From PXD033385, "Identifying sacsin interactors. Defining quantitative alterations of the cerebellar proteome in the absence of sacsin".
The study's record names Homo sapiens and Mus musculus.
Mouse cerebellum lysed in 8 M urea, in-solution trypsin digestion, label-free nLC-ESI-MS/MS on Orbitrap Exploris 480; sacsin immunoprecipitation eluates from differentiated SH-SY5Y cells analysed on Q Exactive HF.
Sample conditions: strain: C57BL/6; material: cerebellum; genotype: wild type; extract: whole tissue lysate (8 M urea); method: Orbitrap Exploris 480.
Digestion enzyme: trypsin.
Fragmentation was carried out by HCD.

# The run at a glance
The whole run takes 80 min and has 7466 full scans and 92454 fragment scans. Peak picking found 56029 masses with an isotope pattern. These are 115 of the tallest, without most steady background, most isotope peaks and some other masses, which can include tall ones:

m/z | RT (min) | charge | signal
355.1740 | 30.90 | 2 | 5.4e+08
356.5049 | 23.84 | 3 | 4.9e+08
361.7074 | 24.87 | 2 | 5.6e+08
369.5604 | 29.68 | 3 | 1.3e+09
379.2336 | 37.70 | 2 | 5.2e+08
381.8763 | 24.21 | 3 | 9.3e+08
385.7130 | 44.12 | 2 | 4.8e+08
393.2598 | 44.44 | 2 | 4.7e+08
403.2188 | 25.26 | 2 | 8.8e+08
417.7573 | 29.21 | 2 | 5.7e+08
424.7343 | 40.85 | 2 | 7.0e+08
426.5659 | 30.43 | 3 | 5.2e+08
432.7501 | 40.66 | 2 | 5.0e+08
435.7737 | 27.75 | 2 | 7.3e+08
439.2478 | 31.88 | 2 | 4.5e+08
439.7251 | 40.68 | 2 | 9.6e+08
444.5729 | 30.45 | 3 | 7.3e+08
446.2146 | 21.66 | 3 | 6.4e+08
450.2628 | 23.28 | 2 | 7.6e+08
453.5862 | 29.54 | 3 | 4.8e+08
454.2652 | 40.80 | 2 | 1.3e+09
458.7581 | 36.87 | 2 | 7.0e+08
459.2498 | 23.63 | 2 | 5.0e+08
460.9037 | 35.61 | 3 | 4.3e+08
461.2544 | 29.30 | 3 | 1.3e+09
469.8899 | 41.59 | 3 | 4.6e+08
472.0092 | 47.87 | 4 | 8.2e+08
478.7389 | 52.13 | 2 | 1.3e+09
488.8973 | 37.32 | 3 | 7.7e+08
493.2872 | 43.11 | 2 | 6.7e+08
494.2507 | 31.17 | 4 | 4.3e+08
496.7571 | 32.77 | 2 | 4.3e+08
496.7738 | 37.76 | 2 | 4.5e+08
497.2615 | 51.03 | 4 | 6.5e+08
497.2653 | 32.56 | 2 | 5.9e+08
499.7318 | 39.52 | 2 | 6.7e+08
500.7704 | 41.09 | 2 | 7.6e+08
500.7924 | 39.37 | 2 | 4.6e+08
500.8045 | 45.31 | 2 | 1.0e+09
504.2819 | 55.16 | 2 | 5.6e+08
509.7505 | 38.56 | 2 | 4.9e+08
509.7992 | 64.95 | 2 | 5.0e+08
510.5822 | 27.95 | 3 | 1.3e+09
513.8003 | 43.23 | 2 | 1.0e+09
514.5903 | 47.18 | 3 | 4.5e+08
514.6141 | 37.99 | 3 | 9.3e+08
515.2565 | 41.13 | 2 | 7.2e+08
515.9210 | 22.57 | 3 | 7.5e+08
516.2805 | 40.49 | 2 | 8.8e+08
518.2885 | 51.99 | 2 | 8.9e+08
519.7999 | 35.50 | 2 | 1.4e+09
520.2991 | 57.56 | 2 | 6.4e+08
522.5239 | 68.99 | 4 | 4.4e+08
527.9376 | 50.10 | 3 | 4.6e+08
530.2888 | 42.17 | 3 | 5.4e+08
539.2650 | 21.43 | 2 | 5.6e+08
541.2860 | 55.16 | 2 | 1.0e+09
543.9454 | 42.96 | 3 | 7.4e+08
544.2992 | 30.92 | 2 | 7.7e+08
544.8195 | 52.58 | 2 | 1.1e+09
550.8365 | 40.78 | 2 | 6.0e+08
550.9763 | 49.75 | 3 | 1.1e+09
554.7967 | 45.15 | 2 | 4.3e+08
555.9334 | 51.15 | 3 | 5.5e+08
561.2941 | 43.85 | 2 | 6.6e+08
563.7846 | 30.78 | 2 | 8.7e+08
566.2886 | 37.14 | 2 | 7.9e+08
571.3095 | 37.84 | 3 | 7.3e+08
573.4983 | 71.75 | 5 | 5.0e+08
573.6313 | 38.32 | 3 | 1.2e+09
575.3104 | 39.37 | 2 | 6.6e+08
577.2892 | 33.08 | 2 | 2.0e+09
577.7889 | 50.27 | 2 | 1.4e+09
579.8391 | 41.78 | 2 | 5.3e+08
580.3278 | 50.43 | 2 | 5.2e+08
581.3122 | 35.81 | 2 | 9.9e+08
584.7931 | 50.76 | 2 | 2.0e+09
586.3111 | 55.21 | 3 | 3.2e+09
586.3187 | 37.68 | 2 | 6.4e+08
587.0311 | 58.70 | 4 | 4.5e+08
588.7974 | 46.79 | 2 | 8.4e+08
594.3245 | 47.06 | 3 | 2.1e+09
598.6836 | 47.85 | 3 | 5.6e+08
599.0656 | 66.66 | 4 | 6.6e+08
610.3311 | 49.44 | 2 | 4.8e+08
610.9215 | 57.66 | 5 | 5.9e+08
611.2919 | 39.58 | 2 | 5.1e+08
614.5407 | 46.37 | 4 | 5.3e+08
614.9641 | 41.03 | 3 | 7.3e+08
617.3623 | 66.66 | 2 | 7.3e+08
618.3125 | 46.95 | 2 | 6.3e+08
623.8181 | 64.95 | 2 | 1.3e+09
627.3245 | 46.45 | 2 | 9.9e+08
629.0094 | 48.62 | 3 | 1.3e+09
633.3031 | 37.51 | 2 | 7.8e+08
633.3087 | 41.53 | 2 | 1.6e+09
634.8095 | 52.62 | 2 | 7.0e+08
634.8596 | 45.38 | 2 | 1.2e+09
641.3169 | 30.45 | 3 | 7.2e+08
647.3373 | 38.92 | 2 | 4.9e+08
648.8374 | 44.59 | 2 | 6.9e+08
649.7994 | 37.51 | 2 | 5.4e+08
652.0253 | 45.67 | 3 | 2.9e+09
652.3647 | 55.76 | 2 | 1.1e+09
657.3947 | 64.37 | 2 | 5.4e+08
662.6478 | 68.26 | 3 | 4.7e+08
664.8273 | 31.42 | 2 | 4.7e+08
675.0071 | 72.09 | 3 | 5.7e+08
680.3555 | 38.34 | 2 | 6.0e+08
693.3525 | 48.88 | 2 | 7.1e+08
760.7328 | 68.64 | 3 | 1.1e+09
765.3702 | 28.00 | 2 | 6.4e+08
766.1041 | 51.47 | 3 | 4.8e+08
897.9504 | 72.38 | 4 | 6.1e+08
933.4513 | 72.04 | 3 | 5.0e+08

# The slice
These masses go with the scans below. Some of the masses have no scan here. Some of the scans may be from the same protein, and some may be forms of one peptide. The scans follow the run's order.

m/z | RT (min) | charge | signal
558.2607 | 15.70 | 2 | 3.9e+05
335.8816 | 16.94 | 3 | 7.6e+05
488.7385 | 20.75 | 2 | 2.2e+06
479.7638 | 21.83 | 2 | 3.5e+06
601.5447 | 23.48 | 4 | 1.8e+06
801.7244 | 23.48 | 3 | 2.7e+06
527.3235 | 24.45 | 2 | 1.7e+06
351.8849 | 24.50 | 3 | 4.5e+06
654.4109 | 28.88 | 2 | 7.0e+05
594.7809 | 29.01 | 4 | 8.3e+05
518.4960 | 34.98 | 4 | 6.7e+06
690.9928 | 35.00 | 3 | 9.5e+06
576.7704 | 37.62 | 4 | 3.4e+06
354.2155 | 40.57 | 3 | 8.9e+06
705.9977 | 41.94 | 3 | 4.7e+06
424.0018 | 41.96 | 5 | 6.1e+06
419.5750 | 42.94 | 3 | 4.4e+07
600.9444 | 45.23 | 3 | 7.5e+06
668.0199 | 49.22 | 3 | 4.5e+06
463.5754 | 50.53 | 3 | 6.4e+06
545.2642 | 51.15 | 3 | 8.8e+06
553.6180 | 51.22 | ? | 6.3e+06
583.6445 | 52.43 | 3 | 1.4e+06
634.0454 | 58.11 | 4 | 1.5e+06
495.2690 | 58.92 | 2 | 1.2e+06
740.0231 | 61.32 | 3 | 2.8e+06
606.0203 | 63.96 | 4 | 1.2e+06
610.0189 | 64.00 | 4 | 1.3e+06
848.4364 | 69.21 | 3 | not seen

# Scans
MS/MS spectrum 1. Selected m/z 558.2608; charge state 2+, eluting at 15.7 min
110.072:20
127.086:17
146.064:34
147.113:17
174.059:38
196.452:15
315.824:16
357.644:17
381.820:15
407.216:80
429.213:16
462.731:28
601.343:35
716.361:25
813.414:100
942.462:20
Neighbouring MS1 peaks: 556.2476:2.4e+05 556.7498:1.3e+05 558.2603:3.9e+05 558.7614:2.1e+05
Best match: [+42.0106]-MEPDNSPRK
Conf.: 0.99
Source protein: Protein phosphatase 1 regulatory subunit 1A (Ppp1r1a, Q9ERT9)
Fragment annotation: 147.113 [y_1+], 601.343 [y_5+], 716.361 [y_6+], 813.414 [y_7+], 407.216 [y_7++], 942.462 [y_8+], 174.059 [b_1+], 462.731 [y_8-H2O++], 146.064 [a_1+]

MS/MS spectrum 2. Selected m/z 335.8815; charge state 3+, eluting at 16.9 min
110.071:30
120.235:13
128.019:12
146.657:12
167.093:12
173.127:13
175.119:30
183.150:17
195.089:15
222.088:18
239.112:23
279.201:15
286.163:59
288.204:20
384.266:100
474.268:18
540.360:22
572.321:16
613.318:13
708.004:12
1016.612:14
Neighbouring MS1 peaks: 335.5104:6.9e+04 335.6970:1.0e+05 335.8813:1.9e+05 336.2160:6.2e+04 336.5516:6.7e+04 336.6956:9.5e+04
Best match: THPLLIRR
Conf.: 0.85
Alternative assignments: THPLLLRR [0.05]
These differ only by I and L, which have the same mass.
Source protein: DmX-like protein 2 (Dmxl2, Q8BPN8) (or a close relative)
Fragment annotation (top candidate): 175.119 [y_1+], 279.201 [y_4++], 384.266 [y_6++], 239.112 [b_2+], 540.360 [y_4-NH3+], 110.071 [immonium H]

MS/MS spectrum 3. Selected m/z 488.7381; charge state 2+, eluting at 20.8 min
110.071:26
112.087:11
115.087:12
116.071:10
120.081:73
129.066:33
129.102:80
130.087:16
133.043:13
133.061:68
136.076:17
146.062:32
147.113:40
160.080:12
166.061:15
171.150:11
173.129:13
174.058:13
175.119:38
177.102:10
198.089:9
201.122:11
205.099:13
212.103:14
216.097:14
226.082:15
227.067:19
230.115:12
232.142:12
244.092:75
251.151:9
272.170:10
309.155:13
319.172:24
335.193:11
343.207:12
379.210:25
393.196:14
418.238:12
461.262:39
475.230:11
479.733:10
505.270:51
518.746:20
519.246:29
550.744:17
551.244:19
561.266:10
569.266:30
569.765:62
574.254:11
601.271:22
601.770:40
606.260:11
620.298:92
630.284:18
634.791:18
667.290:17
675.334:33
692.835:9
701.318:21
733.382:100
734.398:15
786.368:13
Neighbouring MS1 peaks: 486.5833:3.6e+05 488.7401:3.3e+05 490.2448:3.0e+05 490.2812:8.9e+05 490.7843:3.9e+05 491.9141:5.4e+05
Best match: DQLDSVSGR
Conf.: 0.99
Source protein: DmX-like protein 2 (Dmxl2, Q8BPN8)
Fragment annotation: 175.119 [y_1+], 232.142 [y_2+], 319.172 [y_3+], 418.238 [y_4+], 505.270 [y_5+], 620.298 [y_6+], 733.382 [y_7+], 244.092 [b_2+], 226.082 [b_2-H2O+], 227.067 [b_2-NH3+], 216.097 [a_2+], 479.733 [p-H2O++], 112.087 [immonium R-NH3]

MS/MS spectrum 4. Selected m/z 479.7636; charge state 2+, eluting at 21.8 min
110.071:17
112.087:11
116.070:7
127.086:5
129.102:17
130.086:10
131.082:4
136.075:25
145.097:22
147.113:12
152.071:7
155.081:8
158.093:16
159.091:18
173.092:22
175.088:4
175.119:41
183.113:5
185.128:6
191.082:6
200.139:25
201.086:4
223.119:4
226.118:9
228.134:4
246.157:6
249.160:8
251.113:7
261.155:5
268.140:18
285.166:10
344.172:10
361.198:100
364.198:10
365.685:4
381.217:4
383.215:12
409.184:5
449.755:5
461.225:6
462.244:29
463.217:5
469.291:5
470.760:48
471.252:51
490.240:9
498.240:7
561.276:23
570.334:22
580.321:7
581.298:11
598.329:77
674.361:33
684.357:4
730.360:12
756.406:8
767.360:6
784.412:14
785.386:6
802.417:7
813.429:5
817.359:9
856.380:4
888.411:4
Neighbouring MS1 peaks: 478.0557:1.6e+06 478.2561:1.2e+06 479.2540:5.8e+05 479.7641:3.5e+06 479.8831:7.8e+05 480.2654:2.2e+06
Best match: QRLAEWR
Conf.: 0.99
Source protein: Homeodomain-only protein (Hopx, Q8R1H0)
Fragment annotation: 175.119 [y_1+], 361.198 [y_2+], 490.240 [y_3+], 561.276 [y_4+], 674.361 [y_5+], 285.166 [b_2+], 469.291 [b_4+], 598.329 [b_5+], 784.412 [b_6+], 158.093 [y_1-NH3+], 344.172 [y_2-NH3+], 813.429 [y_6-NH3+], 268.140 [b_2-NH3+], 580.321 [b_5-H2O+], 581.298 [b_5-NH3+], 570.334 [a_5+], 470.760 [p-H2O++], 471.252 [p-NH3++], 173.092 [internal-AE-CO], 185.128 [internal-LA], 201.086 [internal-AE], 112.087 [immonium R-NH3], 159.091 [immonium W]

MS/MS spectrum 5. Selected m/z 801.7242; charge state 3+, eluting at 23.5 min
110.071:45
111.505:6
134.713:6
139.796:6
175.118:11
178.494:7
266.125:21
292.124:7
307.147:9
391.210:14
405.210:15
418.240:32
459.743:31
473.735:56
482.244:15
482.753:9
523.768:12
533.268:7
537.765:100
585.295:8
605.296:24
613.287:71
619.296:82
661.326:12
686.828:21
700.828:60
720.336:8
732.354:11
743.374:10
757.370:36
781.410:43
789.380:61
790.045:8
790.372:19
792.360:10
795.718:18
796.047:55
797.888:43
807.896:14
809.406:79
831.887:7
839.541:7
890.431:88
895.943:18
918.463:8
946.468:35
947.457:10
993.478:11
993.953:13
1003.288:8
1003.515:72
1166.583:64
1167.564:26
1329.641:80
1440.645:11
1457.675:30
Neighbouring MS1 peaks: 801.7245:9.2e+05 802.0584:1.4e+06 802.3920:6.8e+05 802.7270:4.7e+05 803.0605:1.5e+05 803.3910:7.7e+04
Best match: RMTSHPVHQYYLTGAQDGSVR
Conf.: 0.99
Source protein: DmX-like protein 2 (Dmxl2, Q8BPN8)
Fragment annotation: 175.118 [y_1+], 418.240 [y_4+], 533.268 [y_5+], 661.326 [y_6+], 732.354 [y_7+], 789.380 [y_8+], 890.431 [y_9+], 1003.515 [y_10+], 1166.583 [y_11+], 1329.641 [y_12+], 797.888 [y_14++], 895.943 [y_16++], 613.287 [b_5+], 307.147 [b_5++], 809.406 [b_7+], 405.210 [b_7++], 946.468 [b_8+], 473.735 [b_8++], 537.765 [b_9++], 619.296 [b_10++], 700.828 [b_11++], 757.370 [b_12++], 807.896 [b_13++], 993.478 [b_17++], 585.295 [a_5+], 781.410 [a_7+], 795.718 [p-H2O+++], 796.047 [p-NH3+++], 266.125 [internal-HQ], 110.071 [immonium H]

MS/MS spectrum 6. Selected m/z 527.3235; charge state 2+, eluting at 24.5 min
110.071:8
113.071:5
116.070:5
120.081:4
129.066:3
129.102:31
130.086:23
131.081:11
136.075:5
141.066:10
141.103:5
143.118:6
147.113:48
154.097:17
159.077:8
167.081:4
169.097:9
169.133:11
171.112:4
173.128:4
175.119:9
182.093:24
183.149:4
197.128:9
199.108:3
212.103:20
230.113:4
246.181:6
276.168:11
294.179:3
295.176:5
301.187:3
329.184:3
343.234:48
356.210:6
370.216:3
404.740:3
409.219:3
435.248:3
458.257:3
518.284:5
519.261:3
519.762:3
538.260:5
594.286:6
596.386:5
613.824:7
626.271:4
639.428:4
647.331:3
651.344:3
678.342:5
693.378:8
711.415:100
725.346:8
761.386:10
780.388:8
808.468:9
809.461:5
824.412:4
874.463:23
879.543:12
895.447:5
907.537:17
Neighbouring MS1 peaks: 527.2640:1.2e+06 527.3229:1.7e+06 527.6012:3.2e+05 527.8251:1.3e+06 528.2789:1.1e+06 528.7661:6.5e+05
Best match: VNRLIDPVK
Conf.: 0.95
Source protein: DmX-like protein 2 (Dmxl2, Q8BPN8)
Fragment annotation: 147.113 [y_1+], 246.181 [y_2+], 343.234 [y_3+], 458.257 [y_4+], 370.216 [b_3+], 596.386 [b_5+], 711.415 [b_6+], 356.210 [b_6++], 808.468 [b_7+], 404.740 [b_7++], 907.537 [b_8+], 129.102 [y_1-H2O+], 130.086 [y_1-NH3+], 879.543 [a_8+], 169.133 [internal-PV-CO], 197.128 [internal-PV]

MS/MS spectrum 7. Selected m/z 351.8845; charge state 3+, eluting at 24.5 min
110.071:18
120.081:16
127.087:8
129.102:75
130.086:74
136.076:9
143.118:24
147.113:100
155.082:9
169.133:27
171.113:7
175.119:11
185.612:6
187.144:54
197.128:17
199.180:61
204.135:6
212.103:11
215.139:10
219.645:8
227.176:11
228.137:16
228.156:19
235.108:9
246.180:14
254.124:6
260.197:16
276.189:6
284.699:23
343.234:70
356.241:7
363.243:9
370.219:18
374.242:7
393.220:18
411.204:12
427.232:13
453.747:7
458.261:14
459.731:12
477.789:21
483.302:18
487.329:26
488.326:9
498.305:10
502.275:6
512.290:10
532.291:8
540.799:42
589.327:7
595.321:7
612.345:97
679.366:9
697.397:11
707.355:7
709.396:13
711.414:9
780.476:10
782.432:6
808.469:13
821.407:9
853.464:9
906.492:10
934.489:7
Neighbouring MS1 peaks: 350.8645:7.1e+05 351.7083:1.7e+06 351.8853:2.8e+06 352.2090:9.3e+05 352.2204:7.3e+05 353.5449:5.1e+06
Same neutral mass as scan 6, at another charge and at about the same time. The peaks in common include scan 6's b_3+, b_6+, b_7+, y_1+, y_2+, y_3+ and y_4+.
Best match: VNRLIDPVK
Conf.: 0.99
Source protein: DmX-like protein 2 (Dmxl2, Q8BPN8)
Fragment annotation: 147.113 [y_1+], 246.180 [y_2+], 343.234 [y_3+], 458.261 [y_4+], 477.789 [y_8++], 370.219 [b_3+], 185.612 [b_3++], 483.302 [b_4+], 711.414 [b_6+], 808.469 [b_7+], 129.102 [y_1-H2O+], 130.086 [y_1-NH3+], 780.476 [a_7+], 498.305 [internal-RLID]

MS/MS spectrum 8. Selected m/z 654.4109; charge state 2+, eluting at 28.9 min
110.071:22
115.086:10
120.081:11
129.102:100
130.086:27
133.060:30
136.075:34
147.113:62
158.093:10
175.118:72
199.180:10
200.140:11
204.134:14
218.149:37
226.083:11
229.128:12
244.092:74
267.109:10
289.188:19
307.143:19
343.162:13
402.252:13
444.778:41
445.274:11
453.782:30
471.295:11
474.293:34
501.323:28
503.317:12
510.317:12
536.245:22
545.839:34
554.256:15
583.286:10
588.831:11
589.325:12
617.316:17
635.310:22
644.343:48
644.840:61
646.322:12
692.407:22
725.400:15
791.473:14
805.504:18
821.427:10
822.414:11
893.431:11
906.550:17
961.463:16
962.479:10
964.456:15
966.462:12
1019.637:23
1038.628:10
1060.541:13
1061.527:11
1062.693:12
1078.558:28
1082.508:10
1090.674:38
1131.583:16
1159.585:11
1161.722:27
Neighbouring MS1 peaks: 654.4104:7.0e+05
Best match: LRHLSVVTLAAK
Conf.: 0.99
Source protein: COP9 signalosome complex subunit 7a (Cops7a, Q9CZ04)
Fragment annotation: 147.113 [y_1+], 218.149 [y_2+], 289.188 [y_3+], 503.317 [y_5+], 1038.628 [y_10+], 805.504 [b_7+], 906.550 [b_8+], 453.782 [b_8++], 1019.637 [b_9+], 510.317 [b_9++], 1090.674 [b_10+], 545.839 [b_10++], 1161.722 [b_11+], 129.102 [y_1-H2O+], 130.086 [y_1-NH3+], 200.140 [y_2-H2O+], 444.778 [b_8-H2O++], 110.071 [immonium H]

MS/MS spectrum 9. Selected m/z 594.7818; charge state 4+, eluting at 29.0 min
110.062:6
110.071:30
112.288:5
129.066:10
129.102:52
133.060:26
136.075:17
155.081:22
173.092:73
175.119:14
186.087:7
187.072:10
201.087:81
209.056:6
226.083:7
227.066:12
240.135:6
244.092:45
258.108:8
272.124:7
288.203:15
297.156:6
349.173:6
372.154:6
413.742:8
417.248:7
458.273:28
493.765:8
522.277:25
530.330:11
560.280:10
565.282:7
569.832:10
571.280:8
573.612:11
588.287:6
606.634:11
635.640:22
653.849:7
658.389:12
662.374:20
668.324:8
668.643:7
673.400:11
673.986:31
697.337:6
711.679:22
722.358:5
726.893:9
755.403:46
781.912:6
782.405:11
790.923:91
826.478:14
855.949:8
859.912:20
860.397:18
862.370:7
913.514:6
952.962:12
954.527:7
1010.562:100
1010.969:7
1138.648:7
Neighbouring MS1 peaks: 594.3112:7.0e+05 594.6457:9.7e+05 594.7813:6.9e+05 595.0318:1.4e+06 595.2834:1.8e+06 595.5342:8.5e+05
Best match: DQLDSVSGRMEN[+0.9840]GPSESKPVSR
Conf.: 0.85
Alternative assignments: another sequence or form [0.15]
Source protein: DmX-like protein 2 (Dmxl2, Q8BPN8)
Fragment annotation: 175.119 [y_1+], 458.273 [y_4+], 673.400 [y_6+], 493.765 [y_9++], 522.277 [y_10++], 859.912 [y_16++], 573.612 [y_16+++], 606.634 [y_17+++], 952.962 [y_18++], 635.640 [y_18+++], 673.986 [y_19+++], 711.679 [y_20+++], 244.092 [b_2+], 571.280 [y_11-NH3++], 226.083 [b_2-H2O+], 227.066 [b_2-NH3+]

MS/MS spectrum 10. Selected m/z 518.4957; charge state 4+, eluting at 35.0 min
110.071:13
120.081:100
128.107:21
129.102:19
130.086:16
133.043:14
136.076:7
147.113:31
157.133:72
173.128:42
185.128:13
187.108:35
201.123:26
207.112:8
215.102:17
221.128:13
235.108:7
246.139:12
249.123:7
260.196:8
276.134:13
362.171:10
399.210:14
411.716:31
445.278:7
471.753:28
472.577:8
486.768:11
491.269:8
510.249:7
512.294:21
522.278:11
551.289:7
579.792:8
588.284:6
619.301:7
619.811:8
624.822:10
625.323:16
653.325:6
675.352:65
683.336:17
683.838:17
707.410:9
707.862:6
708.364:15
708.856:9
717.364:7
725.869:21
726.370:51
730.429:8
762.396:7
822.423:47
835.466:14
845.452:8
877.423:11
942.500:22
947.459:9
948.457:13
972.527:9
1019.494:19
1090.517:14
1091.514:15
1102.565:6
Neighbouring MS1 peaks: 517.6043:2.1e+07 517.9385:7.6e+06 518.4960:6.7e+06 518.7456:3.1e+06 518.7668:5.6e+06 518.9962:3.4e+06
Best match: GRGTFC[+57.0215]SFDTPDEAIRNK
Conf.: 0.90
Source protein: 4-aminobutyrate aminotransferase, mitochondrial (Abat, P61922)
Fragment annotation: 147.113 [y_1+], 730.429 [y_6+], 845.452 [y_7+], 942.500 [y_8+], 471.753 [y_8++], 522.278 [y_9++], 579.792 [y_10++], 653.325 [y_11++], 129.102 [y_1-H2O+], 130.086 [y_1-NH3+], 120.081 [immonium F], 133.043 [immonium C(cam)]

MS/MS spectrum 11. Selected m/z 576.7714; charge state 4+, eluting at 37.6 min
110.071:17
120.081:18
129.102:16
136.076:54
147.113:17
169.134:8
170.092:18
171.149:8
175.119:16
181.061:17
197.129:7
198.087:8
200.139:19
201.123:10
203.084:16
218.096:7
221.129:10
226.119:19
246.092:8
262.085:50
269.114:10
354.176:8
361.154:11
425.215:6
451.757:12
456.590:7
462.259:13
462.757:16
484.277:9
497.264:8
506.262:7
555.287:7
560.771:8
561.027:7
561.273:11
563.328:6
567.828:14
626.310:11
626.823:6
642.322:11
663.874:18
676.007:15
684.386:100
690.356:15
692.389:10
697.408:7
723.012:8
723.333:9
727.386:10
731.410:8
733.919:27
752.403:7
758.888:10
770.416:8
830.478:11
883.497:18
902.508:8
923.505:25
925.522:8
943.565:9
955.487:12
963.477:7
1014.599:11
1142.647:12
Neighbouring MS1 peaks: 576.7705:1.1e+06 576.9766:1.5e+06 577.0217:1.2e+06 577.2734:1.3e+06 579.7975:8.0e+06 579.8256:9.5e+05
Best match: M[+15.9949]MTGGFFHKEEFRPSAPYR
Conf.: 0.50
Alternative assignments: MM[+15.9949]TGGFFHKEEFRPSAPYR [0.50]
The fragments leave the site open.
Source protein: 4-aminobutyrate aminotransferase, mitochondrial (Abat, P61922)
Fragment annotation (top candidate): 175.119 [y_1+], 690.356 [y_6+], 497.264 [y_8++], 626.310 [y_10++], 758.888 [y_12++], 555.287 [y_13+++], 642.322 [y_16+++], 676.007 [y_17+++], 560.771 [p-CH4SO++++], 110.071 [immonium H], 120.081 [immonium F], 136.076 [immonium Y], 561.027 [p-CH4SO++++ iso1], 561.273 [p-CH4SO++++ iso2]

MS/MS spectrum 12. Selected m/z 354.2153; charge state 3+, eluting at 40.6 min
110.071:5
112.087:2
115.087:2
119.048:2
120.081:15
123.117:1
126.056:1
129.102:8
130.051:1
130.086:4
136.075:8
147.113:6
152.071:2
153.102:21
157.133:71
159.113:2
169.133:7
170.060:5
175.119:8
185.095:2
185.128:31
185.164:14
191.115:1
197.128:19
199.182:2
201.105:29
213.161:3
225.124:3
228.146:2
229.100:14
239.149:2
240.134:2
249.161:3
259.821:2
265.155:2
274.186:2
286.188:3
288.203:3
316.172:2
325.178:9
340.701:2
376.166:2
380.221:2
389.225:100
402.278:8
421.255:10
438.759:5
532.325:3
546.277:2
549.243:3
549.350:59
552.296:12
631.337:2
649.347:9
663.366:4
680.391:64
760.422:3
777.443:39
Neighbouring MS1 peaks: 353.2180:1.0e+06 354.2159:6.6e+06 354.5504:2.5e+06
Best match: ALVPMFVRK
Conf.: 0.99
Source protein: NADPH--cytochrome P450 reductase (Por, P37040)
Fragment annotation: 147.113 [y_1+], 402.278 [y_3+], 549.350 [y_4+], 680.391 [y_5+], 340.701 [y_5++], 777.443 [y_6+], 389.225 [y_6++], 259.821 [y_6+++], 438.759 [y_7++], 185.128 [b_2+], 129.102 [y_1-H2O+], 130.086 [y_1-NH3+], 286.188 [y_2-NH3+], 532.325 [y_4-NH3+], 663.366 [y_5-NH3+], 760.422 [y_6-NH3+], 157.133 [a_2+], 169.133 [internal-VP-CO], 185.164 [internal-LV-CO], 197.128 [internal-VP], 201.105 [internal-PM-CO], 213.161 [internal-LV], 229.100 [internal-PM], 376.166 [internal-PMF], 631.337 [internal-PMFVR], 112.087 [immonium R-NH3], 120.081 [immonium F]

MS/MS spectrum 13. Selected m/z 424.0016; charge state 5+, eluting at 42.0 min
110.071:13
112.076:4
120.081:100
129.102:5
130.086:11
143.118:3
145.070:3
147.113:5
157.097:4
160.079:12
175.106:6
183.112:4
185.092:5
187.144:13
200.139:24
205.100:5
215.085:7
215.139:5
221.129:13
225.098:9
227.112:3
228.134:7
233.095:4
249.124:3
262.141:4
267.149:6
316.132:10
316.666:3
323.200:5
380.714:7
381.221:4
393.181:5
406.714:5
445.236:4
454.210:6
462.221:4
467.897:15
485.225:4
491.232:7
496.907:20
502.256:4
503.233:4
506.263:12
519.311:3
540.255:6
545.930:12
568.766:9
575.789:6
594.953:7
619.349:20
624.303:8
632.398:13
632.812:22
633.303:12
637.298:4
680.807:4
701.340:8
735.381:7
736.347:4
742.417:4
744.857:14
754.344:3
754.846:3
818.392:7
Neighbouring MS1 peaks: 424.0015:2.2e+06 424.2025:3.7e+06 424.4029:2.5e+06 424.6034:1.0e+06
Best match: MTTFFSHNFNEDRWRK
Conf.: 0.99
Source protein: DmX-like protein 2 (Dmxl2, Q8BPN8)
Fragment annotation: 147.113 [y_1+], 323.200 [y_4++], 380.714 [y_5++], 445.236 [y_6++], 502.256 [y_7++], 575.789 [y_8++], 632.812 [y_9++], 701.340 [y_10++], 467.897 [y_10+++], 744.857 [y_11++], 496.907 [y_11+++], 818.392 [y_12++], 545.930 [y_12+++], 594.953 [y_13+++], 233.095 [b_2+], 129.102 [y_1-H2O+], 130.086 [y_1-NH3+], 742.417 [y_5-H2O+], 624.303 [y_9-NH3++], 736.347 [y_11-NH3++], 215.085 [b_2-H2O+], 316.132 [b_3-H2O+], 205.100 [a_2+], 221.129 [internal-TF-CO], 225.098 [internal-SH], 249.124 [internal-TF], 110.071 [immonium H], 120.081 [immonium F]

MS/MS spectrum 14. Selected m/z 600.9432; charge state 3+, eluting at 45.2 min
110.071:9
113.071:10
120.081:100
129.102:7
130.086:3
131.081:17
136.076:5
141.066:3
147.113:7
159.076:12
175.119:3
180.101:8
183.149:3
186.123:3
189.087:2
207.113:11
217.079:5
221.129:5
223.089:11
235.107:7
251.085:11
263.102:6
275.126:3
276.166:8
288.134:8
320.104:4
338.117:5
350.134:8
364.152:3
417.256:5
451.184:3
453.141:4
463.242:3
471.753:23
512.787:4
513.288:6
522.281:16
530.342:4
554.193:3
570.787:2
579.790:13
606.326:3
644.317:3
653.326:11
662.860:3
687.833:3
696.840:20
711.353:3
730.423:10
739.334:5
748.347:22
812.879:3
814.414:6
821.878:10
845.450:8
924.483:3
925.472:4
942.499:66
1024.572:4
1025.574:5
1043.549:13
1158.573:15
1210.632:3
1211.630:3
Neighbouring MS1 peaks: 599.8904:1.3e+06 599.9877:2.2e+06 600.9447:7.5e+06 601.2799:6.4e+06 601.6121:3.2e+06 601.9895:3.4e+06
Relative to scan 10, the neutral mass is about 270.15 Da lighter. Shared peaks include scan 10's y_1+, y_6+, y_7+, y_8+, y_8++, y_9++, y_10++ and y_11++.
Best match: GTFCSFDTPDEAIRNK
Conf.: 0.99
Source protein: 4-aminobutyrate aminotransferase, mitochondrial (Abat, P61922)
Fragment annotation: 147.113 [y_1+], 131.081 [y_2++], 417.256 [y_3+], 530.342 [y_4+], 730.423 [y_6+], 845.450 [y_7+], 942.499 [y_8+], 471.753 [y_8++], 1043.549 [y_9+], 522.281 [y_9++], 1158.573 [y_10+], 579.790 [y_10++], 653.326 [y_11++], 696.840 [y_12++], 748.347 [y_13++], 821.878 [y_14++], 159.076 [b_2+], 129.102 [y_1-H2O+], 130.086 [y_1-NH3+], 924.483 [y_8-H2O+], 925.472 [y_8-NH3+], 463.242 [y_8-NH3++], 570.787 [y_10-H2O++], 644.317 [y_11-H2O++], 687.833 [y_12-H2O++], 739.334 [y_13-H2O++], 812.879 [y_14-H2O++], 141.066 [b_2-H2O+], 288.134 [b_3-H2O+], 207.113 [internal-SF-CO], 223.089 [internal-FC-CO], 235.107 [internal-SF], 251.085 [internal-FC], 263.102 [internal-FD], 320.104 [internal-FCS-H2O], 338.117 [internal-FCS], 350.134 [internal-SFD], 364.152 [internal-FDT], 451.184 [internal-SFDT], 453.141 [internal-CSFD], 120.081 [immonium F]

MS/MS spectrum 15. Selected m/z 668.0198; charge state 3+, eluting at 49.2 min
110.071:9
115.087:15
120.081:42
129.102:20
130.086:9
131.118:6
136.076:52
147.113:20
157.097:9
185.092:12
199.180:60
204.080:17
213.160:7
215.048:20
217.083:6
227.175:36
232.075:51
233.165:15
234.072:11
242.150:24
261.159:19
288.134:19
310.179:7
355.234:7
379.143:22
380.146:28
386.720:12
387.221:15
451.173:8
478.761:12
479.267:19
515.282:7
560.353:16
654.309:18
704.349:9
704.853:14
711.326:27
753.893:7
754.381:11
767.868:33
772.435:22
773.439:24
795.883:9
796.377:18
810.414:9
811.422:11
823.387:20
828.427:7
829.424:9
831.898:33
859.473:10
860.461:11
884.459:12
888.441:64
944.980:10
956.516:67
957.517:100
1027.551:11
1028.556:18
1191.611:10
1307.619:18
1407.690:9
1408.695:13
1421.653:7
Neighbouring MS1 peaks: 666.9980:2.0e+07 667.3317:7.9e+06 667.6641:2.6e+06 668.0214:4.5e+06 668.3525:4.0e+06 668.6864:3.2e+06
Best match: LLLQINPEREPGNMSYK
Conf.: 0.99
Source protein: Huntingtin (Htt, P42859)
Fragment annotation: 147.113 [y_1+], 310.179 [y_2+], 796.377 [y_7+], 1307.619 [y_11+], 654.309 [y_11++], 1421.653 [y_12+], 711.326 [y_12++], 767.868 [y_13++], 831.898 [y_14++], 888.441 [y_15++], 944.980 [y_16++], 227.175 [b_2+], 129.102 [y_1-H2O+], 130.086 [y_1-NH3+], 823.387 [y_14-NH3++], 199.180 [a_2+], 355.234 [internal-LLQ], 136.076 [immonium Y]

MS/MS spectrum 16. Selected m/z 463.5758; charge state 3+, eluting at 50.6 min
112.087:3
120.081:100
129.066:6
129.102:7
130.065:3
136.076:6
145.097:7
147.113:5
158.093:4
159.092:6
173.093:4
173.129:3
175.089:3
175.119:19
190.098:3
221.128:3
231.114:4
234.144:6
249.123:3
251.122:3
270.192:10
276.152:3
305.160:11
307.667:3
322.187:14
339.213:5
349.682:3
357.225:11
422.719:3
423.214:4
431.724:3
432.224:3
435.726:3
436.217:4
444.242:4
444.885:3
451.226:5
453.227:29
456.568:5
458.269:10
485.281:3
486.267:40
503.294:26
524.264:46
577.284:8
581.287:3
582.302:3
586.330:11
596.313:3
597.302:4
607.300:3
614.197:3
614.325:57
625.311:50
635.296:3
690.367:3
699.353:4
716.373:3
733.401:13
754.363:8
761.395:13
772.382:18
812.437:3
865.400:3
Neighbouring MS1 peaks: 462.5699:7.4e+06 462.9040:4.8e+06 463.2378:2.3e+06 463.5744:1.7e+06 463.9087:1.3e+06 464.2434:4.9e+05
Best match: NERLWLLDDSK
Conf.: 0.90
Source protein: SH2/SH3 adapter protein Nck1 (Nck1, Q99M51) (or a close relative)
Fragment annotation: 147.113 [y_1+], 234.144 [y_2+], 175.089 [y_3++], 577.284 [y_5+], 690.367 [y_6+], 699.353 [b_5+], 812.437 [b_6+], 129.102 [y_1-H2O+], 486.267 [y_8-H2O++], 112.087 [immonium R-NH3], 159.092 [immonium W]
Another precursor seems to contribute: RISEQFTAMFR [z=3] - 175.119 [y_1+], 270.192 [b_2+], 322.187 [y_2+], 357.225 [b_3+], 453.227 [y_3+], 524.264 [y_4+], 614.325 [b_5+], 625.311 [y_5+], 761.395 [b_6+], 772.382 [y_6+]

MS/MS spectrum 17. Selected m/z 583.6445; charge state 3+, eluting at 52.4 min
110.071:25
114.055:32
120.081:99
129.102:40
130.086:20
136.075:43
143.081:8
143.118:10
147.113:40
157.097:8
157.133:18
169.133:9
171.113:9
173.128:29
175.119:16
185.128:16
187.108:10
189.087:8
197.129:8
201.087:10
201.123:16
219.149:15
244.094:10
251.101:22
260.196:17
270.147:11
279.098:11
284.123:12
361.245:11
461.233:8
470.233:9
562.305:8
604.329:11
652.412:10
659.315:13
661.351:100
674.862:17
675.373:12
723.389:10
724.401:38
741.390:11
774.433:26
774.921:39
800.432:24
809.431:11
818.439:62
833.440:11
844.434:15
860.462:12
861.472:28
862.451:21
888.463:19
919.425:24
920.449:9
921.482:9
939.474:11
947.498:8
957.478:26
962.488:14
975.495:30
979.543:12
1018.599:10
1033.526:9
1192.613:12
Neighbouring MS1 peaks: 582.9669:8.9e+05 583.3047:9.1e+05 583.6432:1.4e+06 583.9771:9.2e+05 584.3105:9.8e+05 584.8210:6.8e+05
Best match: [+42.0106]-ASTVRPSFSLGNETLK
Conf.: 0.99
Source protein: Xaa-Pro dipeptidase (Pepd, Q11136)
Fragment annotation: 147.113 [y_1+], 260.196 [y_2+], 361.245 [y_3+], 604.329 [y_5+], 661.351 [y_6+], 774.433 [y_7+], 861.472 [y_8+], 1192.613 [y_11+], 674.862 [y_12++], 724.401 [y_13++], 774.921 [y_14++], 818.439 [y_15++], 114.055 [b_1+], 201.087 [b_2+], 741.390 [b_7+], 888.463 [b_8+], 975.495 [b_9+], 129.102 [y_1-H2O+], 130.086 [y_1-NH3+], 844.434 [y_8-NH3+], 809.431 [y_15-H2O++], 284.123 [b_3-H2O+], 270.147 [b_5-H2O++], 957.478 [b_9-H2O+], 860.462 [a_8+], 947.498 [a_9+], 143.118 [internal-LG-CO], 171.113 [internal-LG], 173.128 [internal-TV-CO], 189.087 [internal-ST], 201.123 [internal-TV], 244.094 [internal-NE], 120.081 [immonium F]

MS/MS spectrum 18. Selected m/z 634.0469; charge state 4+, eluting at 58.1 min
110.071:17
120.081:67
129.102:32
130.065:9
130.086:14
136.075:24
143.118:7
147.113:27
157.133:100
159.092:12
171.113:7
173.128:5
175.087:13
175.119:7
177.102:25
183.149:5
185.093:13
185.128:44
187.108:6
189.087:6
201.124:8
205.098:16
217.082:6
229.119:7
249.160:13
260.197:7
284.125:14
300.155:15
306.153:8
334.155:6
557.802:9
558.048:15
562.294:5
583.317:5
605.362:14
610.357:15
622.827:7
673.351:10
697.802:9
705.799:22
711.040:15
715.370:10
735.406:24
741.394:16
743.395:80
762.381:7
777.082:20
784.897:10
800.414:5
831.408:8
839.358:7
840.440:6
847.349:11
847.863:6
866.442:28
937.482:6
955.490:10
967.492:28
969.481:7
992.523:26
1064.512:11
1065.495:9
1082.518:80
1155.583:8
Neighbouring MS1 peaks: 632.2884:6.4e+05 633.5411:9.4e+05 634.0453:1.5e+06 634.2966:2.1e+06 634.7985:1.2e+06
Best match: FWAHEHW[+15.9949]GLDDPADVMTFSKK
Conf.: 0.45
Alternative assignments: FWAH[+15.9949]EHWGLDDPADVMTFSKK [0.20]; FWAHEH[+15.9949]WGLDDPADVMTFSKK [0.20]; another sequence or form [0.15]
The fragments leave the site open.
Source protein: 4-aminobutyrate aminotransferase, mitochondrial (Abat, P61922)
Fragment annotation (top candidate): 147.113 [y_1+], 610.357 [y_5+], 741.394 [y_6+], 955.490 [y_8+], 562.294 [y_10++], 762.381 [y_14++], 334.155 [b_2+], 705.799 [b_11++], 847.349 [b_14++], 129.102 [y_1-H2O+], 130.086 [y_1-NH3+], 937.482 [y_8-H2O+], 284.125 [internal-DPA], 110.071 [immonium H], 120.081 [immonium F], 159.092 [immonium W]

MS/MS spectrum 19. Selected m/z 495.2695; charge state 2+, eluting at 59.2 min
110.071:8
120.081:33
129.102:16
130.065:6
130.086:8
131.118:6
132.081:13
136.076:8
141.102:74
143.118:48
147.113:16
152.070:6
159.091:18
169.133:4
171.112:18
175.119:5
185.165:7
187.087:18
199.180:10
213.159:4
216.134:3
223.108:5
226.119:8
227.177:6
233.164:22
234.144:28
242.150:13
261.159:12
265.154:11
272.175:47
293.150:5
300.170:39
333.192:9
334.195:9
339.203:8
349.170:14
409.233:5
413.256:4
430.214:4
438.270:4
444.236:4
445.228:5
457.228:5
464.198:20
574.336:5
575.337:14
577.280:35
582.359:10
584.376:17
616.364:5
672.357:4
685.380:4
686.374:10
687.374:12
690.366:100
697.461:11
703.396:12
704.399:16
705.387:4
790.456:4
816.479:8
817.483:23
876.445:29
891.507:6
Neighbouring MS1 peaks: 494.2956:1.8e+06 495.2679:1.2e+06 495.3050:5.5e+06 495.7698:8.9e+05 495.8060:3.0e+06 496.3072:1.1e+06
Against scan 16, this peptide measures about 399.18 Da lighter. Shared peaks include that scan's y_1+, y_2+, y_5+ and y_6+. Shifted by that mass: scan 16's b_5+ to 300.170 (b_2+ here), b_6+ to 413.256 (b_3+ here).
Best match: LWLLDDSK
Conf.: 0.99
Source protein: SH2/SH3 adapter protein Nck1 (Nck1, Q99M51) (or a close relative)
Fragment annotation: 147.113 [y_1+], 234.144 [y_2+], 349.170 [y_3+], 464.198 [y_4+], 577.280 [y_5+], 690.366 [y_6+], 876.445 [y_7+], 300.170 [b_2+], 413.256 [b_3+], 129.102 [y_1-H2O+], 130.086 [y_1-NH3+], 216.134 [y_2-H2O+], 672.357 [y_6-H2O+], 430.214 [y_7-NH3++], 272.175 [a_2+], 457.228 [internal-LLDD], 159.091 [immonium W]

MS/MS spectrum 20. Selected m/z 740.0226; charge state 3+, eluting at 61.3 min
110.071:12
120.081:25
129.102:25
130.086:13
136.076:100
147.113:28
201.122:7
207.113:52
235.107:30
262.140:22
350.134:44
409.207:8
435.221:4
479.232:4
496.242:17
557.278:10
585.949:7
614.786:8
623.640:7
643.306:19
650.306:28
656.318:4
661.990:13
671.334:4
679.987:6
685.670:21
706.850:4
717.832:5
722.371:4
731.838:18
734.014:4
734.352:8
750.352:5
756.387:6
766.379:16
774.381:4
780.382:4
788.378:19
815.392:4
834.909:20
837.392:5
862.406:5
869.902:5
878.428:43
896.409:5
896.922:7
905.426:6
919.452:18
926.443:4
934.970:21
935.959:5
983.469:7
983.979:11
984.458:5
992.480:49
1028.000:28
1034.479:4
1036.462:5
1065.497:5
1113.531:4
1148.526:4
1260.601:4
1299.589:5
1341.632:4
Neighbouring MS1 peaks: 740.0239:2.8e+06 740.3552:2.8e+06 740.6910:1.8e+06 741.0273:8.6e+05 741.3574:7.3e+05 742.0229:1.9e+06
Best match: YADLSHNRLNDYIFSFDK
Conf.: 0.99
Source protein: Arginine--tRNA ligase, cytoplasmic (Rars1, Q9D0I9)
Fragment annotation: 147.113 [y_1+], 262.140 [y_2+], 409.207 [y_3+], 496.242 [y_4+], 643.306 [y_5+], 756.387 [y_6+], 919.452 [y_7+], 1034.479 [y_8+], 1148.526 [y_9+], 766.379 [y_12++], 834.909 [y_13++], 878.428 [y_14++], 934.970 [y_15++], 992.480 [y_16++], 661.990 [y_16+++], 1028.000 [y_17++], 685.670 [y_17+++], 235.107 [b_2+], 350.134 [b_3+], 479.232 [b_8++], 1299.589 [b_11+], 650.306 [b_11++], 731.838 [b_12++], 788.378 [b_13++], 905.426 [b_15++], 1036.462 [b_17++], 129.102 [y_1-H2O+], 130.086 [y_1-NH3+], 869.902 [y_14-NH3++], 926.443 [y_15-NH3++], 983.469 [y_16-H2O++], 983.979 [y_16-NH3++], 896.922 [b_15-NH3++], 207.113 [a_2+], 734.014 [p-H2O+++], 734.352 [p-NH3+++], 201.122 [internal-LS], 110.071 [immonium H], 120.081 [immonium F], 136.076 [immonium Y]

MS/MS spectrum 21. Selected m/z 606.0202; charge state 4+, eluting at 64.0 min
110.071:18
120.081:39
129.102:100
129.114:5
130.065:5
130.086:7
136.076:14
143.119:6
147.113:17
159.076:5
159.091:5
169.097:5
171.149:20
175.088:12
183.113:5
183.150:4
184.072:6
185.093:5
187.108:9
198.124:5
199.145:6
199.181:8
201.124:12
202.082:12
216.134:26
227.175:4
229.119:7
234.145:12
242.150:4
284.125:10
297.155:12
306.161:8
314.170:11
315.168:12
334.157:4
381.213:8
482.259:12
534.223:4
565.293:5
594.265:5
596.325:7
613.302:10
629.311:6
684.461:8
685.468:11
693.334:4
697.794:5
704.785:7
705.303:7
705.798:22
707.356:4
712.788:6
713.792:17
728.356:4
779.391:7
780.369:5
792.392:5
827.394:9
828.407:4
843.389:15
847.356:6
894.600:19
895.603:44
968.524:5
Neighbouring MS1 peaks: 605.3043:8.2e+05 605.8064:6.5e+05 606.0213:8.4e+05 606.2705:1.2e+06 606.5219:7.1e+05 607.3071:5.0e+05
Best match: FWAHEHW[+15.9949]GLDDPADVM[+15.9949]TFSK
Conf.: 0.15
Alternative assignments: FWAH[+15.9949]EHWGLDDPADVM[+15.9949]TFSK [0.05]; FWAHEH[+15.9949]WGLDDPADVM[+15.9949]TFSK [0.05]; another sequence or form [0.75]
The fragments leave the site open.
Source protein: 4-aminobutyrate aminotransferase, mitochondrial (Abat, P61922), if the peptide is right
Fragment annotation (top candidate): 147.113 [y_1+], 234.145 [y_2+], 381.213 [y_3+], 482.259 [y_4+], 728.356 [y_6+], 843.389 [y_7+], 334.157 [b_2+], 534.223 [b_8++], 705.798 [b_11++], 847.356 [b_14++], 129.102 [y_1-H2O+], 130.086 [y_1-NH3+], 216.134 [y_2-H2O+], 779.391 [y_7-CH4SO+], 306.161 [a_2+], 284.125 [internal-DPA], 110.071 [immonium H], 120.081 [immonium F], 159.091 [immonium W]

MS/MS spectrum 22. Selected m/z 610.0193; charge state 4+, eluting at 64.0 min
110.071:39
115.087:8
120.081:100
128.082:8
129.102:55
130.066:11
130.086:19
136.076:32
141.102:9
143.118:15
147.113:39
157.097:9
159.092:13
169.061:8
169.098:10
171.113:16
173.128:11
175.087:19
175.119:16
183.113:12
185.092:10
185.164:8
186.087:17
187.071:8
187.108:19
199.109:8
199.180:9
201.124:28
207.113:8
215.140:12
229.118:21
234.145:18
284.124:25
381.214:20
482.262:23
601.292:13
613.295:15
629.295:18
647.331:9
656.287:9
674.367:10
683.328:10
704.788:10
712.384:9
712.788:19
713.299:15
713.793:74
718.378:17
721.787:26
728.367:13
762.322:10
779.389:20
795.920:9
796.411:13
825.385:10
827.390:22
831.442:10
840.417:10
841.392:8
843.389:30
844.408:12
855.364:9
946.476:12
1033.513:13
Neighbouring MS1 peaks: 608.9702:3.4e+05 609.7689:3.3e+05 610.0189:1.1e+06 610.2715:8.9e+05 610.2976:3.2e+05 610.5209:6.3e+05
Best match: FWAHEHW[+31.9898]GLDDPADVM[+15.9949]TFSK
Conf.: 0.40
Alternative assignments: FW[+31.9898]AHEHWGLDDPADVM[+15.9949]TFSK [0.40]; another sequence or form [0.20]
The fragments leave the site open.
Source protein: 4-aminobutyrate aminotransferase, mitochondrial (Abat, P61922)
Fragment annotation (top candidate): 147.113 [y_1+], 234.145 [y_2+], 381.214 [y_3+], 482.262 [y_4+], 629.295 [y_5+], 728.367 [y_6+], 843.389 [y_7+], 656.287 [b_10++], 713.793 [b_11++], 762.322 [b_12++], 855.364 [b_14++], 129.102 [y_1-H2O+], 130.086 [y_1-NH3+], 779.389 [y_7-CH4SO+], 825.385 [y_7-H2O+], 704.788 [b_11-H2O++], 284.124 [internal-DPA], 110.071 [immonium H], 120.081 [immonium F], 159.092 [immonium W]

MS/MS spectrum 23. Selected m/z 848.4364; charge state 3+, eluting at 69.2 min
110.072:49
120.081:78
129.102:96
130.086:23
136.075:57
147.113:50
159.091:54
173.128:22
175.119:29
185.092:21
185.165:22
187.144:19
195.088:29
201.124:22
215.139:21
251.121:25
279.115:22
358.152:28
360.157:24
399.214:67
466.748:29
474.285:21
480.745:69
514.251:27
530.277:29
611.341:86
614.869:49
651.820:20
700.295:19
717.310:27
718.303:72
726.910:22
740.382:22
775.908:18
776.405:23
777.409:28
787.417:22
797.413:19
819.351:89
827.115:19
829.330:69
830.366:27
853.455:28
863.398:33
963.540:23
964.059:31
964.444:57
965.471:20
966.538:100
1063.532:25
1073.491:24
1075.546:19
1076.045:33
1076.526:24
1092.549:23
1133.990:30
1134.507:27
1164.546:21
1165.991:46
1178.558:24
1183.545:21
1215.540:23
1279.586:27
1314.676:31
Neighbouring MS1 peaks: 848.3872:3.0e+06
Best match: IYRGYSLLPSITDVTMENNLSR at M+1
Conf.: 0.90
Source protein: Huntingtin (Htt, P42859)
Fragment annotation: 175.119 [y_1+], 863.398 [y_7+], 964.444 [y_8+], 1063.532 [y_9+], 1178.558 [y_10+], 1279.586 [y_11+], 740.382 [b_6+], 853.455 [b_7+], 966.538 [b_8+], 1075.546 [b_19-H2O++], 1076.045 [b_19-NH3++], 514.251 [internal-PSITD], 136.075 [immonium Y]

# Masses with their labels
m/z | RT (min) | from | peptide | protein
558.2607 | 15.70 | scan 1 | [+42.0106]-MEPDNSPRK | Ppp1r1a
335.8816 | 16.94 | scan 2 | THPLLIRR | Dmxl2 (or a close relative)
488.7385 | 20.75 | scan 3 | DQLDSVSGR | Dmxl2
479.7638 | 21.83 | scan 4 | QRLAEWR | Hopx
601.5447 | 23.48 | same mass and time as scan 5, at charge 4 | RMTSHPVHQYYLTGAQDGSVR | Dmxl2
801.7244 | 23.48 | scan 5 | RMTSHPVHQYYLTGAQDGSVR | Dmxl2
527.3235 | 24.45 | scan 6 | VNRLIDPVK | Dmxl2
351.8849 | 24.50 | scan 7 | VNRLIDPVK | Dmxl2
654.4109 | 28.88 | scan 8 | LRHLSVVTLAAK | Cops7a
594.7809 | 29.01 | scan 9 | DQLDSVSGRMEN[+0.9840]GPSESKPVSR | Dmxl2
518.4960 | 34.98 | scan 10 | GRGTFC[+57.0215]SFDTPDEAIRNK | Abat
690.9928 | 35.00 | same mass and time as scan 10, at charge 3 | GRGTFC[+57.0215]SFDTPDEAIRNK | Abat
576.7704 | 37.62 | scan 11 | M[+15.9949]MTGGFFHKEEFRPSAPYR (site uncertain) | Abat
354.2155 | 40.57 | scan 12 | ALVPMFVRK | Por
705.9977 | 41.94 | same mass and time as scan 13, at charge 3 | MTTFFSHNFNEDRWRK | Dmxl2
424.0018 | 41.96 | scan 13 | MTTFFSHNFNEDRWRK | Dmxl2
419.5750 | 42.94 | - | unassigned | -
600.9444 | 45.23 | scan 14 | GTFCSFDTPDEAIRNK | Abat
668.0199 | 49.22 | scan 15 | LLLQINPEREPGNMSYK | Htt
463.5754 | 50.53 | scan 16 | NERLWLLDDSK | Nck1 (or a close relative)
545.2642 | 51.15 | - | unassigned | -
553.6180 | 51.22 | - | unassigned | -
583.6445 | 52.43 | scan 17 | [+42.0106]-ASTVRPSFSLGNETLK | Pepd
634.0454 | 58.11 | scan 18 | FWAHEHW[+15.9949]GLDDPADVMTFSKK (site uncertain) | Abat
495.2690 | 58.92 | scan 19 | LWLLDDSK | Nck1 (or a close relative)
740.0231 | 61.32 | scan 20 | YADLSHNRLNDYIFSFDK | Rars1
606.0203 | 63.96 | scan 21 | FWAHEHW[+15.9949]GLDDPADVM[+15.9949]TFSK (only a guess) | Abat, if the peptide is right
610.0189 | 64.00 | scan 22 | FWAHEHW[+31.9898]GLDDPADVM[+15.9949]TFSK (site uncertain) | Abat
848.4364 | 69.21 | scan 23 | IYRGYSLLPSITDVTMENNLSR at M+1 | Htt

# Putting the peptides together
- Scans 2, 3, 5, 6, 7, 9 and 13: 6 peptides of DmX-like protein 2 (Dmxl2, Q8BPN8). These scans cover residues 688-696, 1690-1705, 1845-1852, 1921-1942 and 2764-2784 of its 3032 residues. 1 of the peptides could also come from a close relative.
- Scans 10, 11, 14, 18 and 22: 5 peptides of 4-aminobutyrate aminotransferase, mitochondrial (Abat, P61922). These scans cover residues 338-377 and 435-452 of its 500 residues. Scan 21 may belong here too.
- Scans 15 and 23: 2 peptides of Huntingtin (Htt, P42859). These scans cover residues 963-984 and 2574-2590 of its 3119 residues.
- Scans 16 and 19: 2 peptides of SH2/SH3 adapter protein Nck1 (Nck1, Q99M51). These scans cover residues 26-36 of its 377 residues. Each could also come from a close relative.